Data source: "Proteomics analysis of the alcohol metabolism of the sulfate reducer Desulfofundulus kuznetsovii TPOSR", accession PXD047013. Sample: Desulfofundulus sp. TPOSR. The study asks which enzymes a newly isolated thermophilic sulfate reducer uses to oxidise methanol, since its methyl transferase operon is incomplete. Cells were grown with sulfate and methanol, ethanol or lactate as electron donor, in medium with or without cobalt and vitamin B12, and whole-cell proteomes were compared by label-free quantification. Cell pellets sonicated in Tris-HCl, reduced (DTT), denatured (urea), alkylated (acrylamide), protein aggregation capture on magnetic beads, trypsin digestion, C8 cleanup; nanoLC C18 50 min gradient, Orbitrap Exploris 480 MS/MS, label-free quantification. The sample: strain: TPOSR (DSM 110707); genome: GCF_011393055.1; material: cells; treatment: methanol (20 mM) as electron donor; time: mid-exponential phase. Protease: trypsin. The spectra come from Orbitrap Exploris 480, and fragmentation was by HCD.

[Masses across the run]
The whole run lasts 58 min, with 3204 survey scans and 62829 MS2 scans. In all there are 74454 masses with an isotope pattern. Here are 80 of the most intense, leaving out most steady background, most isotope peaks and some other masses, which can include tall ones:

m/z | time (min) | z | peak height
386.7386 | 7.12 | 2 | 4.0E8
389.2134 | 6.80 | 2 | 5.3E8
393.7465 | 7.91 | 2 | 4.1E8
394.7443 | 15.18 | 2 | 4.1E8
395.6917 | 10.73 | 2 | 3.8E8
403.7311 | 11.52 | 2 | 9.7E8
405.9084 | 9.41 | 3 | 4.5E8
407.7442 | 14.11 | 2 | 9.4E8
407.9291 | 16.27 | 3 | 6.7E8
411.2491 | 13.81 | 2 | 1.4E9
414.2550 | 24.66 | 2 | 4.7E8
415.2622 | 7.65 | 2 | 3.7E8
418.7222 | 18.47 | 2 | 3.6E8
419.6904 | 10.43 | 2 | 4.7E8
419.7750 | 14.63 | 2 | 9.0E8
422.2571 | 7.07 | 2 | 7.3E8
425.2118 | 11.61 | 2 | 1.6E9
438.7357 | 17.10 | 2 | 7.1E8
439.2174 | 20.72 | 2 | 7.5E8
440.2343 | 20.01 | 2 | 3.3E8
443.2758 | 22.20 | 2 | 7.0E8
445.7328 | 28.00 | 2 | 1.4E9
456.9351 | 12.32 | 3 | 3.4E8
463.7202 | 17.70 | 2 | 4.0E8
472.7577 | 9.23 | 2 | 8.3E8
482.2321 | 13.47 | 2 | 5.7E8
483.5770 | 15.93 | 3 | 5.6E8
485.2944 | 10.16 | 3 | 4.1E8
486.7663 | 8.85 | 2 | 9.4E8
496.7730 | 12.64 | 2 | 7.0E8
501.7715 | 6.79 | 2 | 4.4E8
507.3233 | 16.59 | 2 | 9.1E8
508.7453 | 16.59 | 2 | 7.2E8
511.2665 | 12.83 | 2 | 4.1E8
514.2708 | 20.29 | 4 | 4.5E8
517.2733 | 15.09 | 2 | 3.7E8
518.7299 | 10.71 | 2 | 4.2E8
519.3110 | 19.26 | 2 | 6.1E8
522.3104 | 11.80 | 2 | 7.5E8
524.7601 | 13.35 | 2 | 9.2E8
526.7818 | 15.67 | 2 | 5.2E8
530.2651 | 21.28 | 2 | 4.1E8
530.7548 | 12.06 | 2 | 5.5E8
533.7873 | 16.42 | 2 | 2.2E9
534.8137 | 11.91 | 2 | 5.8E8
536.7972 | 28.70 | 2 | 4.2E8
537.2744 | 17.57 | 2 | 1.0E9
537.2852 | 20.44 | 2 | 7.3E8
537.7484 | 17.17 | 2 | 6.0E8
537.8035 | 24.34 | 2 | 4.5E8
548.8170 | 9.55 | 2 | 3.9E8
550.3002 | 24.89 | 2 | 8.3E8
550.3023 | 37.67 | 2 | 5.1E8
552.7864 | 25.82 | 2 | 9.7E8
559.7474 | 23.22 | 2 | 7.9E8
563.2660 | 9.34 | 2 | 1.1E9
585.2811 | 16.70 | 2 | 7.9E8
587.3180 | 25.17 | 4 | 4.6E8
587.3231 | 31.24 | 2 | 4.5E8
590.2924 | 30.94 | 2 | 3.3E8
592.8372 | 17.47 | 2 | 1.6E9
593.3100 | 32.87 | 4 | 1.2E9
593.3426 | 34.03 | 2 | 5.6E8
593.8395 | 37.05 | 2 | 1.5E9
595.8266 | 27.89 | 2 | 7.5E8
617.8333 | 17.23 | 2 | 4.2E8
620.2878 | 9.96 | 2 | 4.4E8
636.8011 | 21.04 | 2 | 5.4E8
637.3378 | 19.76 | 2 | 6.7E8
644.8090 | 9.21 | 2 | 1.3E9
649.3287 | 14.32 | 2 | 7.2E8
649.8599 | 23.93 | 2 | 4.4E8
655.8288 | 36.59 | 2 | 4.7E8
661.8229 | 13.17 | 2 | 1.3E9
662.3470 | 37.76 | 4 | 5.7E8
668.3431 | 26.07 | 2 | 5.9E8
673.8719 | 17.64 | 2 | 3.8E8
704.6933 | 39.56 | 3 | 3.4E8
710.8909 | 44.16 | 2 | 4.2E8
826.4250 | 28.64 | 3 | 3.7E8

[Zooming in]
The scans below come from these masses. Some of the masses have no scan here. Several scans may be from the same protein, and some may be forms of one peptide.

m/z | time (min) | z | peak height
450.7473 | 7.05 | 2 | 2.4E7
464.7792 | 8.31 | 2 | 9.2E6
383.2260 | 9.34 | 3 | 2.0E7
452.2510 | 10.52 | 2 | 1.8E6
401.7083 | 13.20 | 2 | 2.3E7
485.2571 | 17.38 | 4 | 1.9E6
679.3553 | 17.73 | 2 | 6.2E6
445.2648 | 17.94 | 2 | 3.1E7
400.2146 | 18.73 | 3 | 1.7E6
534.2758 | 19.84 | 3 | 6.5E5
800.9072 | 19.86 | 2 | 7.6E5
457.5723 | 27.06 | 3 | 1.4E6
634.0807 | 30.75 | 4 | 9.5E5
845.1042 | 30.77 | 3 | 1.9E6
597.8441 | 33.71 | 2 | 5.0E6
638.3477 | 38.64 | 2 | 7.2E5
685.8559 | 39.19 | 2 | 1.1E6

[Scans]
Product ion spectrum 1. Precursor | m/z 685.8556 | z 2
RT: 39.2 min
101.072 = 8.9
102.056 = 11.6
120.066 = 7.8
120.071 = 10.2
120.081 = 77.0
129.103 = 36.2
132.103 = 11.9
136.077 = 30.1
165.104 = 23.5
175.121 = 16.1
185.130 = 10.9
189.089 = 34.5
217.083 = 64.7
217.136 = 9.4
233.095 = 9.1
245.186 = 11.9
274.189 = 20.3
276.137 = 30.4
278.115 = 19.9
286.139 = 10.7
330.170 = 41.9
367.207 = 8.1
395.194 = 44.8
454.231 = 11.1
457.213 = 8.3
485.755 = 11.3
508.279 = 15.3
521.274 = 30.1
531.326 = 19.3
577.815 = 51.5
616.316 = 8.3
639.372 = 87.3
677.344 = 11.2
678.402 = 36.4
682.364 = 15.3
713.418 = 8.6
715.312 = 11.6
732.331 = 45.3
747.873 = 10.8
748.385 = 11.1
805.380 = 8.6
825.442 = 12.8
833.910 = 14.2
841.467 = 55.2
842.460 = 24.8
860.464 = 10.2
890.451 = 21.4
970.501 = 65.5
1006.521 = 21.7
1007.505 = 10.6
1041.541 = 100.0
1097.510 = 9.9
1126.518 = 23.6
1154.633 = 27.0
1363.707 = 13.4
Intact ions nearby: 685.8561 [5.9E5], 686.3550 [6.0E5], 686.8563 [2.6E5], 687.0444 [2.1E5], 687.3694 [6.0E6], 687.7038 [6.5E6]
ID: SEIAEYFKEVR (near certain, 99%)
Source protein: Oxaloacetate decarboxylase, alpha subunit (SAMN02745219_00413, A0A1M6BJ42, Desulfofundulus thermosubterraneus)
Assignments: {"1041.541": "y8+", "120.081": "immonium F", "970.501": "y7+", "217.083": "b2+", "841.467": "y6+", "577.815": "y9++", "330.170": "b3+", "678.402": "y5+", "189.089": "a2+", "136.077": "immonium Y", "521.274": "y8++", "1154.633": "y9+", "274.189": "y2+", "531.326": "y4+", "175.121": "y1+", "102.056": "immonium E", "485.755": "y7++", "677.344": "parent-NH3++", "185.130": "internal IA", "1097.510": "b9+"}

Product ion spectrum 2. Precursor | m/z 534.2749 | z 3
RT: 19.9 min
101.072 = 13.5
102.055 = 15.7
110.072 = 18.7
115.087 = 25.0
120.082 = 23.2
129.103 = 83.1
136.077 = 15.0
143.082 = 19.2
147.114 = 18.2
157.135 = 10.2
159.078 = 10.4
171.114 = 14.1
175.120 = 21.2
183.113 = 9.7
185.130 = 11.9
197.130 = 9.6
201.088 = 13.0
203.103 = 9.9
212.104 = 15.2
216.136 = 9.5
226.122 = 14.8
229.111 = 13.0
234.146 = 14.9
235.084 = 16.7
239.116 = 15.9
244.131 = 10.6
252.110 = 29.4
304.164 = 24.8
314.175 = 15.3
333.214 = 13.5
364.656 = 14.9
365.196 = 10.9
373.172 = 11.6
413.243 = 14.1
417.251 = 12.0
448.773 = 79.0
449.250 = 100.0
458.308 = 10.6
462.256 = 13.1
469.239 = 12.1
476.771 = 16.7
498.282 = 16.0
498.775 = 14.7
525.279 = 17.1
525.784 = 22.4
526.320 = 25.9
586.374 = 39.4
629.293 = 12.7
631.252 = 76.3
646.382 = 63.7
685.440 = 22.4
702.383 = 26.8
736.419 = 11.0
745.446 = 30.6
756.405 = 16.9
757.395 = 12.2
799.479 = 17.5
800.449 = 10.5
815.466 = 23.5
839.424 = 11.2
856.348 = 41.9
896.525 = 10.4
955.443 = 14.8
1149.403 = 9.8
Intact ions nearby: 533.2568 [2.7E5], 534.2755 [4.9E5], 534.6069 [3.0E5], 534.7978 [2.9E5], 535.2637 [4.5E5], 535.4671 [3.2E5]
ID: THYNDPQVLAEVSK (near certain, 99%)
Source protein: Pyridoxal 5'-phosphate synthase subunit PdxS (pdxS, A0A1M6LG50, Desulfofundulus thermosubterraneus)
Assignments: {"129.103": "y1-H2O+", "631.252": "b5+", "646.382": "y6+", "745.446": "y7+", "110.072": "immonium H", "147.114": "y1+", "239.116": "b2+", "102.055": "immonium E", "314.175": "internal LAE", "136.077": "immonium Y", "234.146": "y2+", "364.656": "b6++", "955.443": "b8+", "413.243": "internal VLAE", "333.214": "y3+", "101.072": "immonium Q", "462.256": "y4+", "216.136": "y2-H2O+"}

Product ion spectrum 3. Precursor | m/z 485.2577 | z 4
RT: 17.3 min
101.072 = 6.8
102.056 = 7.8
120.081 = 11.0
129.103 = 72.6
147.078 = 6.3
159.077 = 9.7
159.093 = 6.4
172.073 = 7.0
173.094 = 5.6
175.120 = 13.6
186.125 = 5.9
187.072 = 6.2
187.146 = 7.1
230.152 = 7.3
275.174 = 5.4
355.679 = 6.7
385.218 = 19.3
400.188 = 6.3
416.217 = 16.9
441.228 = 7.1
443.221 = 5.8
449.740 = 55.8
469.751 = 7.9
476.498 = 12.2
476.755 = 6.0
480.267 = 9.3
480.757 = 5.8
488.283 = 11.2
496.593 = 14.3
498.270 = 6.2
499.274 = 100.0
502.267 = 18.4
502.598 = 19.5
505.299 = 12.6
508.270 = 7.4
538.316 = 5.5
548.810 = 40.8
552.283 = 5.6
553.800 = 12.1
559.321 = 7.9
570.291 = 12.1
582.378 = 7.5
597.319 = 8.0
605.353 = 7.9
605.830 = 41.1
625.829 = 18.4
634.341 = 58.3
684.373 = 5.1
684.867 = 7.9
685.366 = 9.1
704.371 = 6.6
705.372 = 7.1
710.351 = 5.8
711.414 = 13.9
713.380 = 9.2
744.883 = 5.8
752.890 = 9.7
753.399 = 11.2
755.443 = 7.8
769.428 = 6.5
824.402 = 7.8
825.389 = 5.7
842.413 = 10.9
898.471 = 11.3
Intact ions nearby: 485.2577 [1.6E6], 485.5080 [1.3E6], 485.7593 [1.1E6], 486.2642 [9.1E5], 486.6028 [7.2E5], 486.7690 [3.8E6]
ID: TKGEPGTGNVVEAVRHMR (near certain, 99%)
Source protein: Pyridoxal 5'-phosphate synthase subunit PdxS (pdxS, A0A1M6LG50, Desulfofundulus thermosubterraneus)
Assignments: {"499.274": "y8++", "634.341": "y11++", "449.740": "y7++", "605.830": "y10++", "548.810": "y9++", "385.218": "y6++", "625.829": "y11-NH3++", "416.217": "b4+", "175.120": "y1+", "570.291": "b6+", "898.471": "y7+", "842.413": "b9+", "159.077": "internal GT", "752.890": "y14-H2O++", "713.380": "y13++", "685.366": "y12++ isotope", "597.319": "y10-NH3++", "684.867": "y12++", "102.056": "immonium E", "824.402": "b9-H2O+", "508.270": "y14+++", "230.152": "b2+", "441.228": "y7-NH3++", "172.073": "internal GN", "355.679": "b8-H2O++", "704.371": "y13-H2O++", "769.428": "y6+", "187.072": "internal GE", "186.125": "internal KG", "443.221": "y3+", "480.757": "parent-H2O++++", "710.351": "b8-H2O+", "552.283": "b6-H2O+"}

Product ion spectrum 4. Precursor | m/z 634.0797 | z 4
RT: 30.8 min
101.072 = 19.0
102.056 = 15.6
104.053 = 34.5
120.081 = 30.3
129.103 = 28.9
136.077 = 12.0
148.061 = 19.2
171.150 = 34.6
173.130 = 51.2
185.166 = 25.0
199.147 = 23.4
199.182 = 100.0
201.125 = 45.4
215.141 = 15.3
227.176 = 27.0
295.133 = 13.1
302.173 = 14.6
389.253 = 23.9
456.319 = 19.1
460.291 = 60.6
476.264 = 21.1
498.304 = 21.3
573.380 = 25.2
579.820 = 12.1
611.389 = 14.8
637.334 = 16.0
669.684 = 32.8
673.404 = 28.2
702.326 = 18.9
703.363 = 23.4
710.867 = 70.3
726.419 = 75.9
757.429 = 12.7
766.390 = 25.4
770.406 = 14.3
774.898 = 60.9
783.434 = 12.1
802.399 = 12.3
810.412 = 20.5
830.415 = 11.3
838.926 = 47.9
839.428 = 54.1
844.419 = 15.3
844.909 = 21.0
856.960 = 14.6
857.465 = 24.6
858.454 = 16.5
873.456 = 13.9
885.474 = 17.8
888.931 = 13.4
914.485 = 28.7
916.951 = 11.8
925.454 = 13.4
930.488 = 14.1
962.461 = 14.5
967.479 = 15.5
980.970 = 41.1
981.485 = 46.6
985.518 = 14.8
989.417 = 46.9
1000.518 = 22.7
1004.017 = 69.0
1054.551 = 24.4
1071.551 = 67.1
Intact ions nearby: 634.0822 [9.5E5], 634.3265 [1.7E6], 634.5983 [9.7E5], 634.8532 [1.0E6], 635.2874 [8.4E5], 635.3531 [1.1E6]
ID: VRELIDMGAQFDREN(deam)GQLALTR (very likely, 90%)
Source protein: L-aspartate oxidase (SAMN02745219_01075, A0A1M6DZP8, Desulfofundulus thermosubterraneus)
Assignments: {"199.182": "internal LI-CO", "726.419": "b6+", "710.867": "y12++", "774.898": "y13++", "460.291": "y4+", "839.428": "y15++ isotope", "838.926": "y15++", "980.970": "b17++", "104.053": "immonium M", "120.081": "immonium F", "914.485": "b8+", "227.176": "internal LI", "766.390": "b13++", "573.380": "y5+", "857.465": "b7+", "389.253": "y3+", "498.304": "b4+", "810.412": "y14++", "101.072": "immonium Q", "637.334": "y11++", "102.056": "immonium E", "215.141": "internal LT", "611.389": "b5+", "985.518": "b9+", "579.820": "y10++", "916.951": "b16++", "830.415": "y15-NH3++"}

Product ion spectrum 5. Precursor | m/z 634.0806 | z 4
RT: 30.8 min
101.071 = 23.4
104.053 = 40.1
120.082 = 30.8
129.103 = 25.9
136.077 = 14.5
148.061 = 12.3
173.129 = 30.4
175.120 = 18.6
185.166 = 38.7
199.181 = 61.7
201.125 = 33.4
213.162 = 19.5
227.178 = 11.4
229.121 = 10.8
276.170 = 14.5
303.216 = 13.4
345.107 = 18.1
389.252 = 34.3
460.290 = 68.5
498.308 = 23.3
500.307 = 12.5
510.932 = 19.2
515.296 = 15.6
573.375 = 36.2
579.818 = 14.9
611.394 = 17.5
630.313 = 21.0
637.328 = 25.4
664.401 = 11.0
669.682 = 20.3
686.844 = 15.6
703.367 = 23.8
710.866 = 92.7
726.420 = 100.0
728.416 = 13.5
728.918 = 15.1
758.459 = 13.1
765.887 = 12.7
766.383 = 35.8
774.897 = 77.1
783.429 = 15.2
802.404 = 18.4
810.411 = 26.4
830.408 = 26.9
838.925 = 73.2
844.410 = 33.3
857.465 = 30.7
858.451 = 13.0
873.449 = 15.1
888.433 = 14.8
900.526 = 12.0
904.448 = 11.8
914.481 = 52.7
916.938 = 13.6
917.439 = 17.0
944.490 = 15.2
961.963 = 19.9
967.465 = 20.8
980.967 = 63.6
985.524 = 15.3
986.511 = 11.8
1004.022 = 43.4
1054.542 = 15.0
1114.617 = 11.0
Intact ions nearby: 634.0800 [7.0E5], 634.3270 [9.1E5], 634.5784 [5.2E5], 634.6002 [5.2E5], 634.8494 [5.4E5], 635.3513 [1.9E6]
The same precursor as scan 4 and at about the same time. Shared peaks include that scan's y4+, y5+, y10++, y11++, y12++, y13++, y14++ and y15++.
ID: VRELIDMGAQFDREN(deam)GQLALTR (very likely, 95%)
Source protein: L-aspartate oxidase (SAMN02745219_01075, A0A1M6DZP8, Desulfofundulus thermosubterraneus)
Assignments: {"726.420": "b6+", "710.866": "y12++", "774.897": "y13++", "838.925": "y15++", "460.290": "y4+", "980.967": "b17++", "199.181": "internal LI-CO", "914.481": "b8+", "104.053": "immonium M", "573.375": "y5+", "766.383": "b13++", "389.252": "y3+", "201.125": "internal ID-CO", "120.082": "immonium F", "857.465": "b7+", "830.408": "y15-NH3++", "810.411": "y14++", "637.328": "y11++", "101.071": "immonium Q", "498.308": "b4+", "961.963": "y17++", "175.120": "y1+", "611.394": "b5+", "917.439": "b16++ isotope", "985.524": "b9+", "579.818": "y10++", "888.433": "b15++", "276.170": "y2+", "916.938": "b16++", "758.459": "y7+", "765.887": "y13-H2O++", "904.448": "y16++", "227.178": "internal LI", "229.121": "internal ID"}

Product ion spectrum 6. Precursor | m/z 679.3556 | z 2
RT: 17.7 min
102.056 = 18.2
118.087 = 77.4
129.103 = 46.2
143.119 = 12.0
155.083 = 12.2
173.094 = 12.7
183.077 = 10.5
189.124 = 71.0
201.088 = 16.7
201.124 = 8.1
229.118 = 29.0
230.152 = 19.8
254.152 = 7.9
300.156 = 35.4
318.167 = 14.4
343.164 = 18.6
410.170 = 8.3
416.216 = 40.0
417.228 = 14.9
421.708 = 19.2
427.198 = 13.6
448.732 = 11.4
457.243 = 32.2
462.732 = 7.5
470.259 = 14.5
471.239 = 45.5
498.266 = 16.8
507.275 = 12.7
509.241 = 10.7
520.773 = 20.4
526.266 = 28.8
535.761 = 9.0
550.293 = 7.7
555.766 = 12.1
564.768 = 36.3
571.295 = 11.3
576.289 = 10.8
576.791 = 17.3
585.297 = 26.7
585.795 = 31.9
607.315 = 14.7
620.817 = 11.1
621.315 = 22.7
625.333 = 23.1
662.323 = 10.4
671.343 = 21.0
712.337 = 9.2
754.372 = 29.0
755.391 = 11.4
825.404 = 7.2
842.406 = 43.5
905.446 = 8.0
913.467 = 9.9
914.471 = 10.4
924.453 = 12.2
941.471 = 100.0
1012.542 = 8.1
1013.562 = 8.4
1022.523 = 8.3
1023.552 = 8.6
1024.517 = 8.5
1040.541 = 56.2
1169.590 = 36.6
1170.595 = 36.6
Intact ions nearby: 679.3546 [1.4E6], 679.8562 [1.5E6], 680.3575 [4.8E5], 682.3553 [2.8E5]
Against scan 3, the neutral mass is about 580.31 Da lighter. Recurring here: that scan's b2+, b4+ and b9+. Moved by the same mass: that scan's y6+ to 189.124 (y2+ here), y7+ to 318.167 (y3+ here).
ID: TKGEPGTGNVVEAV (near certain, 99%)
Source protein: Pyridoxal 5'-phosphate synthase subunit PdxS (pdxS, A0A1M6LG50, Desulfofundulus thermosubterraneus)
Assignments: {"941.471": "b10+", "118.087": "y1+", "189.124": "y2+", "1040.541": "b11+", "471.239": "b10++", "842.406": "b9+", "416.216": "b4+", "1170.595": "b12+ isotope", "1169.590": "b12+", "300.156": "y3-H2O+", "585.795": "b12++ isotope", "229.118": "internal VE", "526.266": "internal PGTGNV", "585.297": "b12++", "671.343": "b7+", "520.773": "b11++", "230.152": "b2+", "421.708": "b9++", "102.056": "immonium E", "576.791": "b12-NH3++", "201.088": "internal EA", "318.167": "y3+", "427.198": "internal PGTGN", "173.094": "internal EA-CO", "924.453": "b10-NH3+", "155.083": "internal PG", "620.817": "b13++", "576.289": "b12-H2O++", "183.077": "internal EA-H2O", "1022.523": "b11-H2O+", "1012.542": "a11+", "201.124": "internal VE-CO", "462.732": "b10-NH3++"}

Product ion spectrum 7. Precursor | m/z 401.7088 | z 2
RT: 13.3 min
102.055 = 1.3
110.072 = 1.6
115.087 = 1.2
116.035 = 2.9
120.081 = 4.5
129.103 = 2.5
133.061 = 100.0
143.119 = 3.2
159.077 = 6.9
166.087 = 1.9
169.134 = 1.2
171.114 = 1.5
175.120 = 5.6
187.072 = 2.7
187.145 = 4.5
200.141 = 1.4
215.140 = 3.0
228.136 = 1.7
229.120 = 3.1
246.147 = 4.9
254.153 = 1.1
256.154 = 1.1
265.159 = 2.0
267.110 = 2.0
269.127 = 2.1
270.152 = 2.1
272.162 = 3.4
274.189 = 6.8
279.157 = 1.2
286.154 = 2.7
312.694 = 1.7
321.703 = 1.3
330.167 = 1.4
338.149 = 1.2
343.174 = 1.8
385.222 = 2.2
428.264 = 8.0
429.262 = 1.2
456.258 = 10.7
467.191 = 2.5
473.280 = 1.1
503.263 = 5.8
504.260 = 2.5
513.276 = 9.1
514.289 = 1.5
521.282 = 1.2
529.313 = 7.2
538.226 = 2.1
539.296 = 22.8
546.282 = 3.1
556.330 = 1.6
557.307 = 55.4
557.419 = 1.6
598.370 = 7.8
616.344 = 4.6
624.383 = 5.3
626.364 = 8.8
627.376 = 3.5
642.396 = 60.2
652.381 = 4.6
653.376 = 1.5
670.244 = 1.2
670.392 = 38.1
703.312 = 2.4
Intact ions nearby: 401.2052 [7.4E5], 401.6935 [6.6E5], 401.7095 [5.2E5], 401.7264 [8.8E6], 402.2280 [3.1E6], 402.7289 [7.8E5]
ID: no peptide assigned

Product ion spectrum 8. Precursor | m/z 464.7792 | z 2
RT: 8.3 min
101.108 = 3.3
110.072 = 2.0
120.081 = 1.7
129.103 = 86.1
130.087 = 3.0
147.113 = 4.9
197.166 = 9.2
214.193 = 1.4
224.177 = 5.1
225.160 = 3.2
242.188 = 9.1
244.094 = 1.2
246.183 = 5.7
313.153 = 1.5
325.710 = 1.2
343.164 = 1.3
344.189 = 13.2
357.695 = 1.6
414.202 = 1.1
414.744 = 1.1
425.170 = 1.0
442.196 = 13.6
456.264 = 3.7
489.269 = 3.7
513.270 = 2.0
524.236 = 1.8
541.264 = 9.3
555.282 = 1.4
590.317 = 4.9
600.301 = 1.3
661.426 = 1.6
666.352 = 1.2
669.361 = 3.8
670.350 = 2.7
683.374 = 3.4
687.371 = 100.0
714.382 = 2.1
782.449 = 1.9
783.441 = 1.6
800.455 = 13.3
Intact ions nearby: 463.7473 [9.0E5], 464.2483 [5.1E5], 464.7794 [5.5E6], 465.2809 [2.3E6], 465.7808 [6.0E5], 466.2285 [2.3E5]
ID: KLPTNEVK (near certain, 99%)
Source protein: Oxaloacetate decarboxylase, alpha subunit (SAMN02745219_00413, A0A1M6BJ42, Desulfofundulus thermosubterraneus)
Assignments: {"687.371": "y6+", "129.103": "y1-H2O+", "442.196": "internal PTNE", "800.455": "y7+", "344.189": "y6++", "541.264": "internal PTNEV", "242.188": "b2+", "246.183": "y2+", "224.177": "b2-H2O+", "147.113": "y1+", "590.317": "y5+", "669.361": "y6-H2O+", "489.269": "y4+", "456.264": "parent-NH3++", "683.374": "b6+", "101.108": "a1+", "225.160": "b2-NH3+", "130.087": "y1-NH3+", "670.350": "y6-NH3+", "782.449": "b7+", "313.153": "internal PTN", "214.193": "a2+", "343.164": "internal NEV", "666.352": "b6-NH3+", "244.094": "internal NE"}

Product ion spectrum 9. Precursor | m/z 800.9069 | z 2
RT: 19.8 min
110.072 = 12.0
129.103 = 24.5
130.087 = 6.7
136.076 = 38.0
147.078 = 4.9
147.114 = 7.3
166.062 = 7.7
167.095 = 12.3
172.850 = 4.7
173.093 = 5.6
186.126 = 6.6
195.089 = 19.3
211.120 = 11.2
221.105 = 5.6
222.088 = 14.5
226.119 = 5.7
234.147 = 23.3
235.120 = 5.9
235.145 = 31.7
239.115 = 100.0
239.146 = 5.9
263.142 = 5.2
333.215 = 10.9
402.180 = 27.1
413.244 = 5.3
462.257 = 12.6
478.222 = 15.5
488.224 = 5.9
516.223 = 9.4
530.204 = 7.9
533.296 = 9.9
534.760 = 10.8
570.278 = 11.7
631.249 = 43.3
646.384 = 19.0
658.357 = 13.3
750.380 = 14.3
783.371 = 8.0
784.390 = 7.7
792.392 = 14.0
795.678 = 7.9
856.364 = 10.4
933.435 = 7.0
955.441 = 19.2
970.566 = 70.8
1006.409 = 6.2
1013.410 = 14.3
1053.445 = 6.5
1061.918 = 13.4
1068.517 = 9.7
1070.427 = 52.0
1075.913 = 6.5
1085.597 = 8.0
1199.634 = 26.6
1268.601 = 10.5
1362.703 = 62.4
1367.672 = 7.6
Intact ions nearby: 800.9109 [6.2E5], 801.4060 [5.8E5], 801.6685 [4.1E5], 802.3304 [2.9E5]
Same neutral mass as scan 2, at another charge and at about the same time. Recurring here: scan 2's b2+, b5+, b8+, y1+, y2+, y3+, y4+ and y6+.
ID: THYNDPQVLAEVSK (near certain, 99%)
Source protein: Pyridoxal 5'-phosphate synthase subunit PdxS (pdxS, A0A1M6LG50, Desulfofundulus thermosubterraneus)
Assignments: {"239.115": "b2+", "970.566": "y9+", "1362.703": "y12+", "631.249": "b5+", "136.076": "immonium Y", "402.180": "b3+", "1199.634": "y11+", "129.103": "y1-H2O+", "234.147": "y2+", "955.441": "b8+", "646.384": "y6+", "478.222": "b8++", "750.380": "y13++", "792.392": "parent-NH3++", "462.257": "y4+", "110.072": "immonium H", "570.278": "b10++", "211.120": "a2+", "333.215": "y3+", "534.760": "b9++", "1268.601": "b11+", "856.364": "b7+", "533.296": "y5+", "1068.517": "b9+", "516.223": "b4+", "1085.597": "y10+", "530.204": "internal HYND", "1367.672": "b12+", "147.114": "y1+", "130.087": "y1-NH3+", "226.119": "internal PQ", "221.105": "b2-H2O+", "413.244": "internal VLAE"}

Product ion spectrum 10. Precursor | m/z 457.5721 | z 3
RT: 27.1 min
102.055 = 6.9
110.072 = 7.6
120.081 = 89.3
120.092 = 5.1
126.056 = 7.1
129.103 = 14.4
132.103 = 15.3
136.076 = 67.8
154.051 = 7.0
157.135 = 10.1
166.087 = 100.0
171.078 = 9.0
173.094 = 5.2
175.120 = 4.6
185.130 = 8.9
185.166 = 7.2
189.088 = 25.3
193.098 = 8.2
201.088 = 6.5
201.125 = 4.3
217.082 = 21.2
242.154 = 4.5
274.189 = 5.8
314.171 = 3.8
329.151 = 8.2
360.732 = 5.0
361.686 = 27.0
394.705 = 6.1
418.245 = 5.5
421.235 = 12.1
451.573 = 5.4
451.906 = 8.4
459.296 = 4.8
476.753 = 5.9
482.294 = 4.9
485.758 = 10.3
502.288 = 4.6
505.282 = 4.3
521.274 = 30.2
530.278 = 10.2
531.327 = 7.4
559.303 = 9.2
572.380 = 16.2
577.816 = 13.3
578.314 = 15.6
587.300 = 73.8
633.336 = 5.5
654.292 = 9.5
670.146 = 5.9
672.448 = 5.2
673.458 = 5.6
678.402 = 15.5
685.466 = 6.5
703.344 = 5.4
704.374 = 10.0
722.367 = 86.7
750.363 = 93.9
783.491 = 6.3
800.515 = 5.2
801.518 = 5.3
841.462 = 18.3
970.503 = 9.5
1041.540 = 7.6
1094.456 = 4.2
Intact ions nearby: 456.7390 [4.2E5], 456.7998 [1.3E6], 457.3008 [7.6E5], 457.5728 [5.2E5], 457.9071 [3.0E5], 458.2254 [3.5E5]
The same neutral mass as scan 1, in a different charge state, but 12 min earlier. The peaks in common include that scan's y4+, y5+, y6+, y7+, y7++, y8+, y8++ and y9++.
ID: SEIAEYFKEVR (near certain, 99%)
Source protein: Oxaloacetate decarboxylase, alpha subunit (SAMN02745219_00413, A0A1M6BJ42, Desulfofundulus thermosubterraneus)
Assignments: {"120.081": "immonium F", "136.076": "immonium Y", "521.274": "y8++", "189.088": "a2+", "217.082": "b2+", "841.462": "y6+", "578.314": "y9++ isotope", "678.402": "y5+", "577.816": "y9++", "421.235": "y6++", "485.758": "y7++", "970.503": "y7+", "451.906": "parent-H2O+++ isotope", "1041.540": "y8+", "531.327": "y4+", "102.055": "immonium E", "476.753": "y7-H2O++", "274.189": "y2+", "633.336": "y10-H2O++", "451.573": "parent-H2O+++", "175.120": "y1+", "314.171": "internal EIA"}

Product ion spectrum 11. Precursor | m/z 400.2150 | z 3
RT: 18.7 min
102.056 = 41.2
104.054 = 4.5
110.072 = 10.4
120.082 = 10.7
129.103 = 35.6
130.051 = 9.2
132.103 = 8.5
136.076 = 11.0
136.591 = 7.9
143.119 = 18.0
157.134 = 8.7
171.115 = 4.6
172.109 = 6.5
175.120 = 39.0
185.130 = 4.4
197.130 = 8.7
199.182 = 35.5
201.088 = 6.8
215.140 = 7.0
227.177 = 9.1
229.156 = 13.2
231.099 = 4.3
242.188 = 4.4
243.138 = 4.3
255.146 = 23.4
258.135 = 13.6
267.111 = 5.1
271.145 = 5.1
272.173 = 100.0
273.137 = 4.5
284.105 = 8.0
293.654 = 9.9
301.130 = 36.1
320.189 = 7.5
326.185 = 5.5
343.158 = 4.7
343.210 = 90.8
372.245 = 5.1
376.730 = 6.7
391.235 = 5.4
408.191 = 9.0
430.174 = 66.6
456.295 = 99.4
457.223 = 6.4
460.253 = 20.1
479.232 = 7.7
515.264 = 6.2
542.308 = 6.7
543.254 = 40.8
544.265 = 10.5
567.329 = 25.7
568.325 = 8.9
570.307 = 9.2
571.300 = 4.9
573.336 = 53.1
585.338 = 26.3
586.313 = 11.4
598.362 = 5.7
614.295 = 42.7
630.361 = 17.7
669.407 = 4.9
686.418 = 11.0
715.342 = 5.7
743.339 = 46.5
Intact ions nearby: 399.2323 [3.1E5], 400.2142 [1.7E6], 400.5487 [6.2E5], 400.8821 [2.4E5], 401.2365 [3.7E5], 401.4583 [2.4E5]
ID: YHELAELAPR (near certain, 99%)
Source protein: L-aspartate oxidase (SAMN02745219_01075, A0A1M6DZP8, Desulfofundulus thermosubterraneus)
Assignments: {"272.173": "y2+", "456.295": "y4+", "343.210": "y3+", "430.174": "b3+", "743.339": "b6+", "614.295": "b5+", "102.056": "immonium E", "543.254": "b4+", "175.120": "y1+", "301.130": "b2+", "585.338": "y5+", "567.329": "y5-H2O+", "255.146": "y2-NH3+", "136.076": "immonium Y", "110.072": "immonium H", "157.134": "internal LA-CO", "136.591": "y2++", "201.088": "internal AE", "172.109": "y3++", "515.264": "a4+", "715.342": "a6+", "326.185": "y3-NH3+", "267.111": "internal HE", "273.137": "a2+", "185.130": "internal LA"}

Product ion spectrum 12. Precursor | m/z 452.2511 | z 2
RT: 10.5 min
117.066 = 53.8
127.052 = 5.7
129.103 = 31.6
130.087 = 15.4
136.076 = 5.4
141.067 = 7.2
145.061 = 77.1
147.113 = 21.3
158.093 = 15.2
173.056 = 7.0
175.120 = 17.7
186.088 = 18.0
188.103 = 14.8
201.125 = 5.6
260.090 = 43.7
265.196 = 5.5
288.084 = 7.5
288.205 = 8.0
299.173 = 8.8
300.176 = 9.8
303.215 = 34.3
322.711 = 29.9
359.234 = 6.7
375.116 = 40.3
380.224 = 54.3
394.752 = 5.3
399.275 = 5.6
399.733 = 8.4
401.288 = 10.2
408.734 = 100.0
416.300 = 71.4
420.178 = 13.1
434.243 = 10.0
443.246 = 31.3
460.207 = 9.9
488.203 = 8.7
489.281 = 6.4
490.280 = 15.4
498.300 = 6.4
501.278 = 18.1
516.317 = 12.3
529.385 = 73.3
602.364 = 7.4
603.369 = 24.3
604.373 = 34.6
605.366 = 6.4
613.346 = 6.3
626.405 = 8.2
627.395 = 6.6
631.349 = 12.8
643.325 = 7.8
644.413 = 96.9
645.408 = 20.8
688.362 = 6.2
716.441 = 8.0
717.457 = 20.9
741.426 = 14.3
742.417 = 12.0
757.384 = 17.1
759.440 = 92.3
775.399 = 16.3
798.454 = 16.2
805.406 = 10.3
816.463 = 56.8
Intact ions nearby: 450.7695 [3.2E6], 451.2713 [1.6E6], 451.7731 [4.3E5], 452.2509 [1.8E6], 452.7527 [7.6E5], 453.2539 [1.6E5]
ID: SGDVEKIR (near certain, 98%)
Source protein: Stage 0 sporulation protein A homolog (GFC01_13760, A0A6N7ITB8, Desulfofundulus thermobenzoicus)
Assignments: {"408.734": "y7++", "644.413": "y5+", "759.440": "y6+", "145.061": "b2+", "416.300": "y3+", "816.463": "y7+", "380.224": "y6++", "117.066": "a2+", "260.090": "b3+", "443.246": "parent-H2O++", "322.711": "y5++", "175.120": "y1+", "798.454": "y7-H2O+", "158.093": "y1-NH3+", "741.426": "y6-H2O+", "742.417": "y6-NH3+", "460.207": "a5+", "488.203": "b5+", "399.733": "y7-H2O++", "626.405": "y5-H2O+", "288.205": "y2+", "173.056": "internal GD", "127.052": "b2-H2O+", "399.275": "y3-NH3+"}

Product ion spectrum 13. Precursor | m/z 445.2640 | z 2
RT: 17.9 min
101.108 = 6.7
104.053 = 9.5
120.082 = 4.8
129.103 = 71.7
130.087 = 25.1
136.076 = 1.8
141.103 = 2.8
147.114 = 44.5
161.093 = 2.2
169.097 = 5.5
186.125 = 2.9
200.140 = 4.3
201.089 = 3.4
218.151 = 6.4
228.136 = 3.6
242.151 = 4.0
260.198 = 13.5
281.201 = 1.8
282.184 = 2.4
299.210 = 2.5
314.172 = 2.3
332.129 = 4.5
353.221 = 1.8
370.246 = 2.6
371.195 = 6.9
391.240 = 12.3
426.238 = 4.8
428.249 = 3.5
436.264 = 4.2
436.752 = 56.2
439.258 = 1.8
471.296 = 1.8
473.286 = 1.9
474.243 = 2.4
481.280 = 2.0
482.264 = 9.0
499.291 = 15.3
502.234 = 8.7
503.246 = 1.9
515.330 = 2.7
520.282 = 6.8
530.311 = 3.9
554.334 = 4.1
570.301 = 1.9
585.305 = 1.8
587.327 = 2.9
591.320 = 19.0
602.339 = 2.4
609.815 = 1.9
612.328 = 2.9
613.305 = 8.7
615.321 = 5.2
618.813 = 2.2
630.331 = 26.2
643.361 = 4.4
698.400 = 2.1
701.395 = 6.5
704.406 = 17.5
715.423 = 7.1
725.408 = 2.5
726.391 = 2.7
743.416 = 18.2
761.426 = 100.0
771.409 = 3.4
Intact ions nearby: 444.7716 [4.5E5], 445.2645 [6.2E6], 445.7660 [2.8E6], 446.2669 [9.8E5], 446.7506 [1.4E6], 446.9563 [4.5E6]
ID: KGLAEMLK (near certain, 99%)
Source protein: Pyridoxal 5'-phosphate synthase subunit PdxS (pdxS, A0A1M6LG50, Desulfofundulus thermosubterraneus)
Assignments: {"761.426": "y7+", "129.103": "y1-H2O+", "436.752": "parent-NH3++", "147.114": "y1+", "630.331": "b6+", "130.087": "y1-NH3+", "591.320": "y5+", "743.416": "b7+", "704.406": "y6+", "499.291": "b5+", "260.198": "y2+", "391.240": "y3+", "104.053": "immonium M", "482.264": "b5-NH3+", "613.305": "b6-NH3+", "715.423": "a7+", "371.195": "internal GLAE", "520.282": "y4+", "101.108": "a1+", "169.097": "b2-NH3+", "332.129": "internal AEM", "436.264": "parent-H2O++", "242.151": "internal GLA", "201.089": "internal AE", "186.125": "b2+", "726.391": "b7-NH3+", "370.246": "b4+", "725.408": "b7-H2O+", "299.210": "b3+", "282.184": "b3-NH3+", "602.339": "a6+", "314.172": "internal LAE", "481.280": "b5-H2O+", "471.296": "a5+", "353.221": "b4-NH3+", "281.201": "b3-H2O+"}

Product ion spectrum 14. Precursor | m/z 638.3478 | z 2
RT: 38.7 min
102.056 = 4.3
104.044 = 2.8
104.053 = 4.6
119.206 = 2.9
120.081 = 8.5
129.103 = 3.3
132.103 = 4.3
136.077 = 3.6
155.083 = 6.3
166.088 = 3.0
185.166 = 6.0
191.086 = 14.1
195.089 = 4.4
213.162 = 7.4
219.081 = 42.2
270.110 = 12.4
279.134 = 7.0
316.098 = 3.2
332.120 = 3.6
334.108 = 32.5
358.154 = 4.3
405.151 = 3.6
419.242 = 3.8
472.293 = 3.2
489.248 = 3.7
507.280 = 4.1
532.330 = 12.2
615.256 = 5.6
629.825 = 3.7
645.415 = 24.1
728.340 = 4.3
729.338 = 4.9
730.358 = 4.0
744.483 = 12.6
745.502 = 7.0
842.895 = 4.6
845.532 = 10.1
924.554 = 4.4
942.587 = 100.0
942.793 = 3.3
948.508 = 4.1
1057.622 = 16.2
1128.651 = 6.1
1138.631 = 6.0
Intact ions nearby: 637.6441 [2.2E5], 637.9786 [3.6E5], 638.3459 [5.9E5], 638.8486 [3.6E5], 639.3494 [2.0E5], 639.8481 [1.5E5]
ID: M(ox)ADPTVILRIM (near certain, 99%)
Source protein: Pyridoxal 5'-phosphate synthase subunit PdxS (pdxS, A0A1M6LG50, Desulfofundulus thermosubterraneus)
Assignments: {"942.587": "y8+", "219.081": "b2+", "334.108": "b3+", "645.415": "y5+", "1057.622": "y9+", "191.086": "a2+", "744.483": "y6+", "270.110": "b3-CH4SO+", "532.330": "y4+", "845.532": "y7+", "213.162": "internal VI", "155.083": "b2-CH4SO+", "1128.651": "y10+", "185.166": "internal VI-CO", "104.053": "immonium M", "507.280": "b9++", "419.242": "y3+", "316.098": "b3-H2O+"}

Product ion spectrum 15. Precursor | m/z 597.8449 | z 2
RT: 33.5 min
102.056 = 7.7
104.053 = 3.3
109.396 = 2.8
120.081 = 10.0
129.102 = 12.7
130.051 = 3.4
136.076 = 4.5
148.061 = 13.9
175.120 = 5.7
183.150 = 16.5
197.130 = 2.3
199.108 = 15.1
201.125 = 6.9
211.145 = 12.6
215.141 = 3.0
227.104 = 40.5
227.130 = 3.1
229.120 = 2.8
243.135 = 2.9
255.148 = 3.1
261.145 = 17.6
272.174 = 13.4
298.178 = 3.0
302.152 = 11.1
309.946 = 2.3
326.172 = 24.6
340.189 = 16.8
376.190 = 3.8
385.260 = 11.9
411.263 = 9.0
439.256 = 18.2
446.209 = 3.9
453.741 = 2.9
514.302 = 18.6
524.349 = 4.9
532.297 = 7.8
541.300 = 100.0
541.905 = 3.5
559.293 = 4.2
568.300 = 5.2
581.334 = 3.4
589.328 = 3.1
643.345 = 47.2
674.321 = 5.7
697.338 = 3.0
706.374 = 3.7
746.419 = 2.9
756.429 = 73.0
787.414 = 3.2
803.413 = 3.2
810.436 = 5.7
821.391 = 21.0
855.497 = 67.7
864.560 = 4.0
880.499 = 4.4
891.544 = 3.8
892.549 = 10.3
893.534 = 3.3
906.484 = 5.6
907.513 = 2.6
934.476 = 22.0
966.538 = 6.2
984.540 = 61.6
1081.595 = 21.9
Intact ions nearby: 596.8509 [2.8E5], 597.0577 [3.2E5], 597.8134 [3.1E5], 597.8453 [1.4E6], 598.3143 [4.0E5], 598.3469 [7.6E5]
ID: LPEVLEELPR (near certain, 99%)
Source protein: Oxaloacetate decarboxylase, alpha subunit (SAMN02745219_00413, A0A1M6BJ42, Desulfofundulus thermosubterraneus)
Assignments: {"541.300": "y9++", "756.429": "y6+", "855.497": "y7+", "984.540": "y8+", "643.345": "y5+", "227.104": "internal PE", "326.172": "internal PEV", "1081.595": "y9+", "514.302": "y4+", "439.256": "b4+", "340.189": "b3+", "183.150": "a2+", "199.108": "internal PE-CO", "272.174": "y2+", "211.145": "b2+", "385.260": "y3+", "411.263": "a4+", "532.297": "y9-H2O++", "102.056": "immonium E", "201.125": "internal EV-CO", "966.538": "y8-H2O+", "810.436": "b7+", "175.120": "y1+", "568.300": "internal PEVLE", "589.328": "parent-NH3++", "255.148": "y2-NH3+", "215.141": "internal LE-CO", "243.135": "internal LE", "229.120": "internal EV"}

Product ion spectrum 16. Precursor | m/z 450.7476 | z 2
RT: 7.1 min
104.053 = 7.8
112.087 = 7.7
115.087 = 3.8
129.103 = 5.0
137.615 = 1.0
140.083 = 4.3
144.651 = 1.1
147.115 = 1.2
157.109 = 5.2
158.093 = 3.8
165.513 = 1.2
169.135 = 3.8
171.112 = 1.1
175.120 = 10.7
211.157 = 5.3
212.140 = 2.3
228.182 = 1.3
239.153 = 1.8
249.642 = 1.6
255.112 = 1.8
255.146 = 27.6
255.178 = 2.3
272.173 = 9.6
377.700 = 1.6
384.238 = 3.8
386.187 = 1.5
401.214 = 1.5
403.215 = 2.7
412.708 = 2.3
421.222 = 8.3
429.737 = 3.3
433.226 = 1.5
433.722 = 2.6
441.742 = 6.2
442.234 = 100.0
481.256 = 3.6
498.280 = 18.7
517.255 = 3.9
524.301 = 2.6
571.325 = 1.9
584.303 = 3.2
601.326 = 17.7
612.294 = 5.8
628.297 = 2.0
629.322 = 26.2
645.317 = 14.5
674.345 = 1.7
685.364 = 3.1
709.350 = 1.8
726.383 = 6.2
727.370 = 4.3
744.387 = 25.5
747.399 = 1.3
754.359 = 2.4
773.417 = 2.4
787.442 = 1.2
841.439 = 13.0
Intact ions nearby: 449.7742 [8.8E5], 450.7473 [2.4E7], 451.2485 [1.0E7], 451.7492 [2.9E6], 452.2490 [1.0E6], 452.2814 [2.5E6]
ID: RVQNMPR (near certain, 99%)
Source protein: Pyridoxal 5'-phosphate synthase subunit PdxS (pdxS, A0A1M6LG50, Desulfofundulus thermosubterraneus)
Assignments: {"442.234": "parent-NH3++", "255.146": "y2-NH3+", "629.322": "b5+", "744.387": "y6+", "498.280": "b4+", "601.326": "a5+", "645.317": "y5+", "175.120": "y1+", "272.173": "y2+", "104.053": "immonium M", "112.087": "immonium R-NH3", "726.383": "b6+", "441.742": "parent-H2O++", "612.294": "b5-NH3+", "157.109": "y1-H2O+", "517.255": "y4+", "158.093": "y1-NH3+", "384.238": "b3+", "481.256": "b4-NH3+", "403.215": "y3+", "239.153": "b2-NH3+", "709.350": "b6-NH3+", "249.642": "b4++", "386.187": "y3-NH3+", "228.182": "a2+"}

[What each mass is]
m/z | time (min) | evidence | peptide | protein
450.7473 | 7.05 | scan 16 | RVQNMPR | pdxS
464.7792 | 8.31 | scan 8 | KLPTNEVK | Oxaloacetate decarboxylase, alpha subunit (A0A1M6BJ42)
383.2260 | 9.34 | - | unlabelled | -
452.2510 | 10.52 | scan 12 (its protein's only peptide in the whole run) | SGDVEKIR | Stage 0 sporulation protein A homolog (A0A6N7ITB8) (rests on one peptide)
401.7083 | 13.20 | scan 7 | unlabelled | -
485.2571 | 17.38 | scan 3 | TKGEPGTGNVVEAVRHMR | pdxS
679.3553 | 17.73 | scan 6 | TKGEPGTGNVVEAV | pdxS
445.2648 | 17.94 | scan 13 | KGLAEMLK | pdxS
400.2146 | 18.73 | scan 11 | YHELAELAPR | L-aspartate oxidase (A0A1M6DZP8)
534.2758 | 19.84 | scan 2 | THYNDPQVLAEVSK | pdxS
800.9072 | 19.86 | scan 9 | THYNDPQVLAEVSK | pdxS
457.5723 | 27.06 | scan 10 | SEIAEYFKEVR | Oxaloacetate decarboxylase, alpha subunit (A0A1M6BJ42)
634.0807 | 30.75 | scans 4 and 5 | VRELIDMGAQFDREN(deam)GQLALTR | L-aspartate oxidase (A0A1M6DZP8)
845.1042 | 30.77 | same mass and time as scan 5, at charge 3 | VRELIDMGAQFDREN(deam)GQLALTR | L-aspartate oxidase (A0A1M6DZP8)
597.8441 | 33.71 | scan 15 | LPEVLEELPR | Oxaloacetate decarboxylase, alpha subunit (A0A1M6BJ42)
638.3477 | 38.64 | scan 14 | M(ox)ADPTVILRIM | pdxS
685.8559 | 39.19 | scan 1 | SEIAEYFKEVR | Oxaloacetate decarboxylase, alpha subunit (A0A1M6BJ42)

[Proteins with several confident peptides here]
- Scans 1, 8, 10 and 15: 3 peptides of Oxaloacetate decarboxylase, alpha subunit (SAMN02745219_00413, A0A1M6BJ42, Desulfofundulus thermosubterraneus). These scans cover residues 266-276, 319-328 and 360-367 of its 463 residues.
- Scans 2, 3, 6, 9, 13, 14 and 16: 6 peptides of Pyridoxal 5'-phosphate synthase subunit PdxS (pdxS, A0A1M6LG50, Desulfofundulus thermosubterraneus). These scans cover residues 11-18, 61-71, 148-165, 173-179 and 256-269 of its 294 residues.
- Scans 4, 5 and 11: 2 peptides of L-aspartate oxidase (SAMN02745219_01075, A0A1M6DZP8, Desulfofundulus thermosubterraneus). These scans cover residues 105-126 and 281-290 of its 526 residues.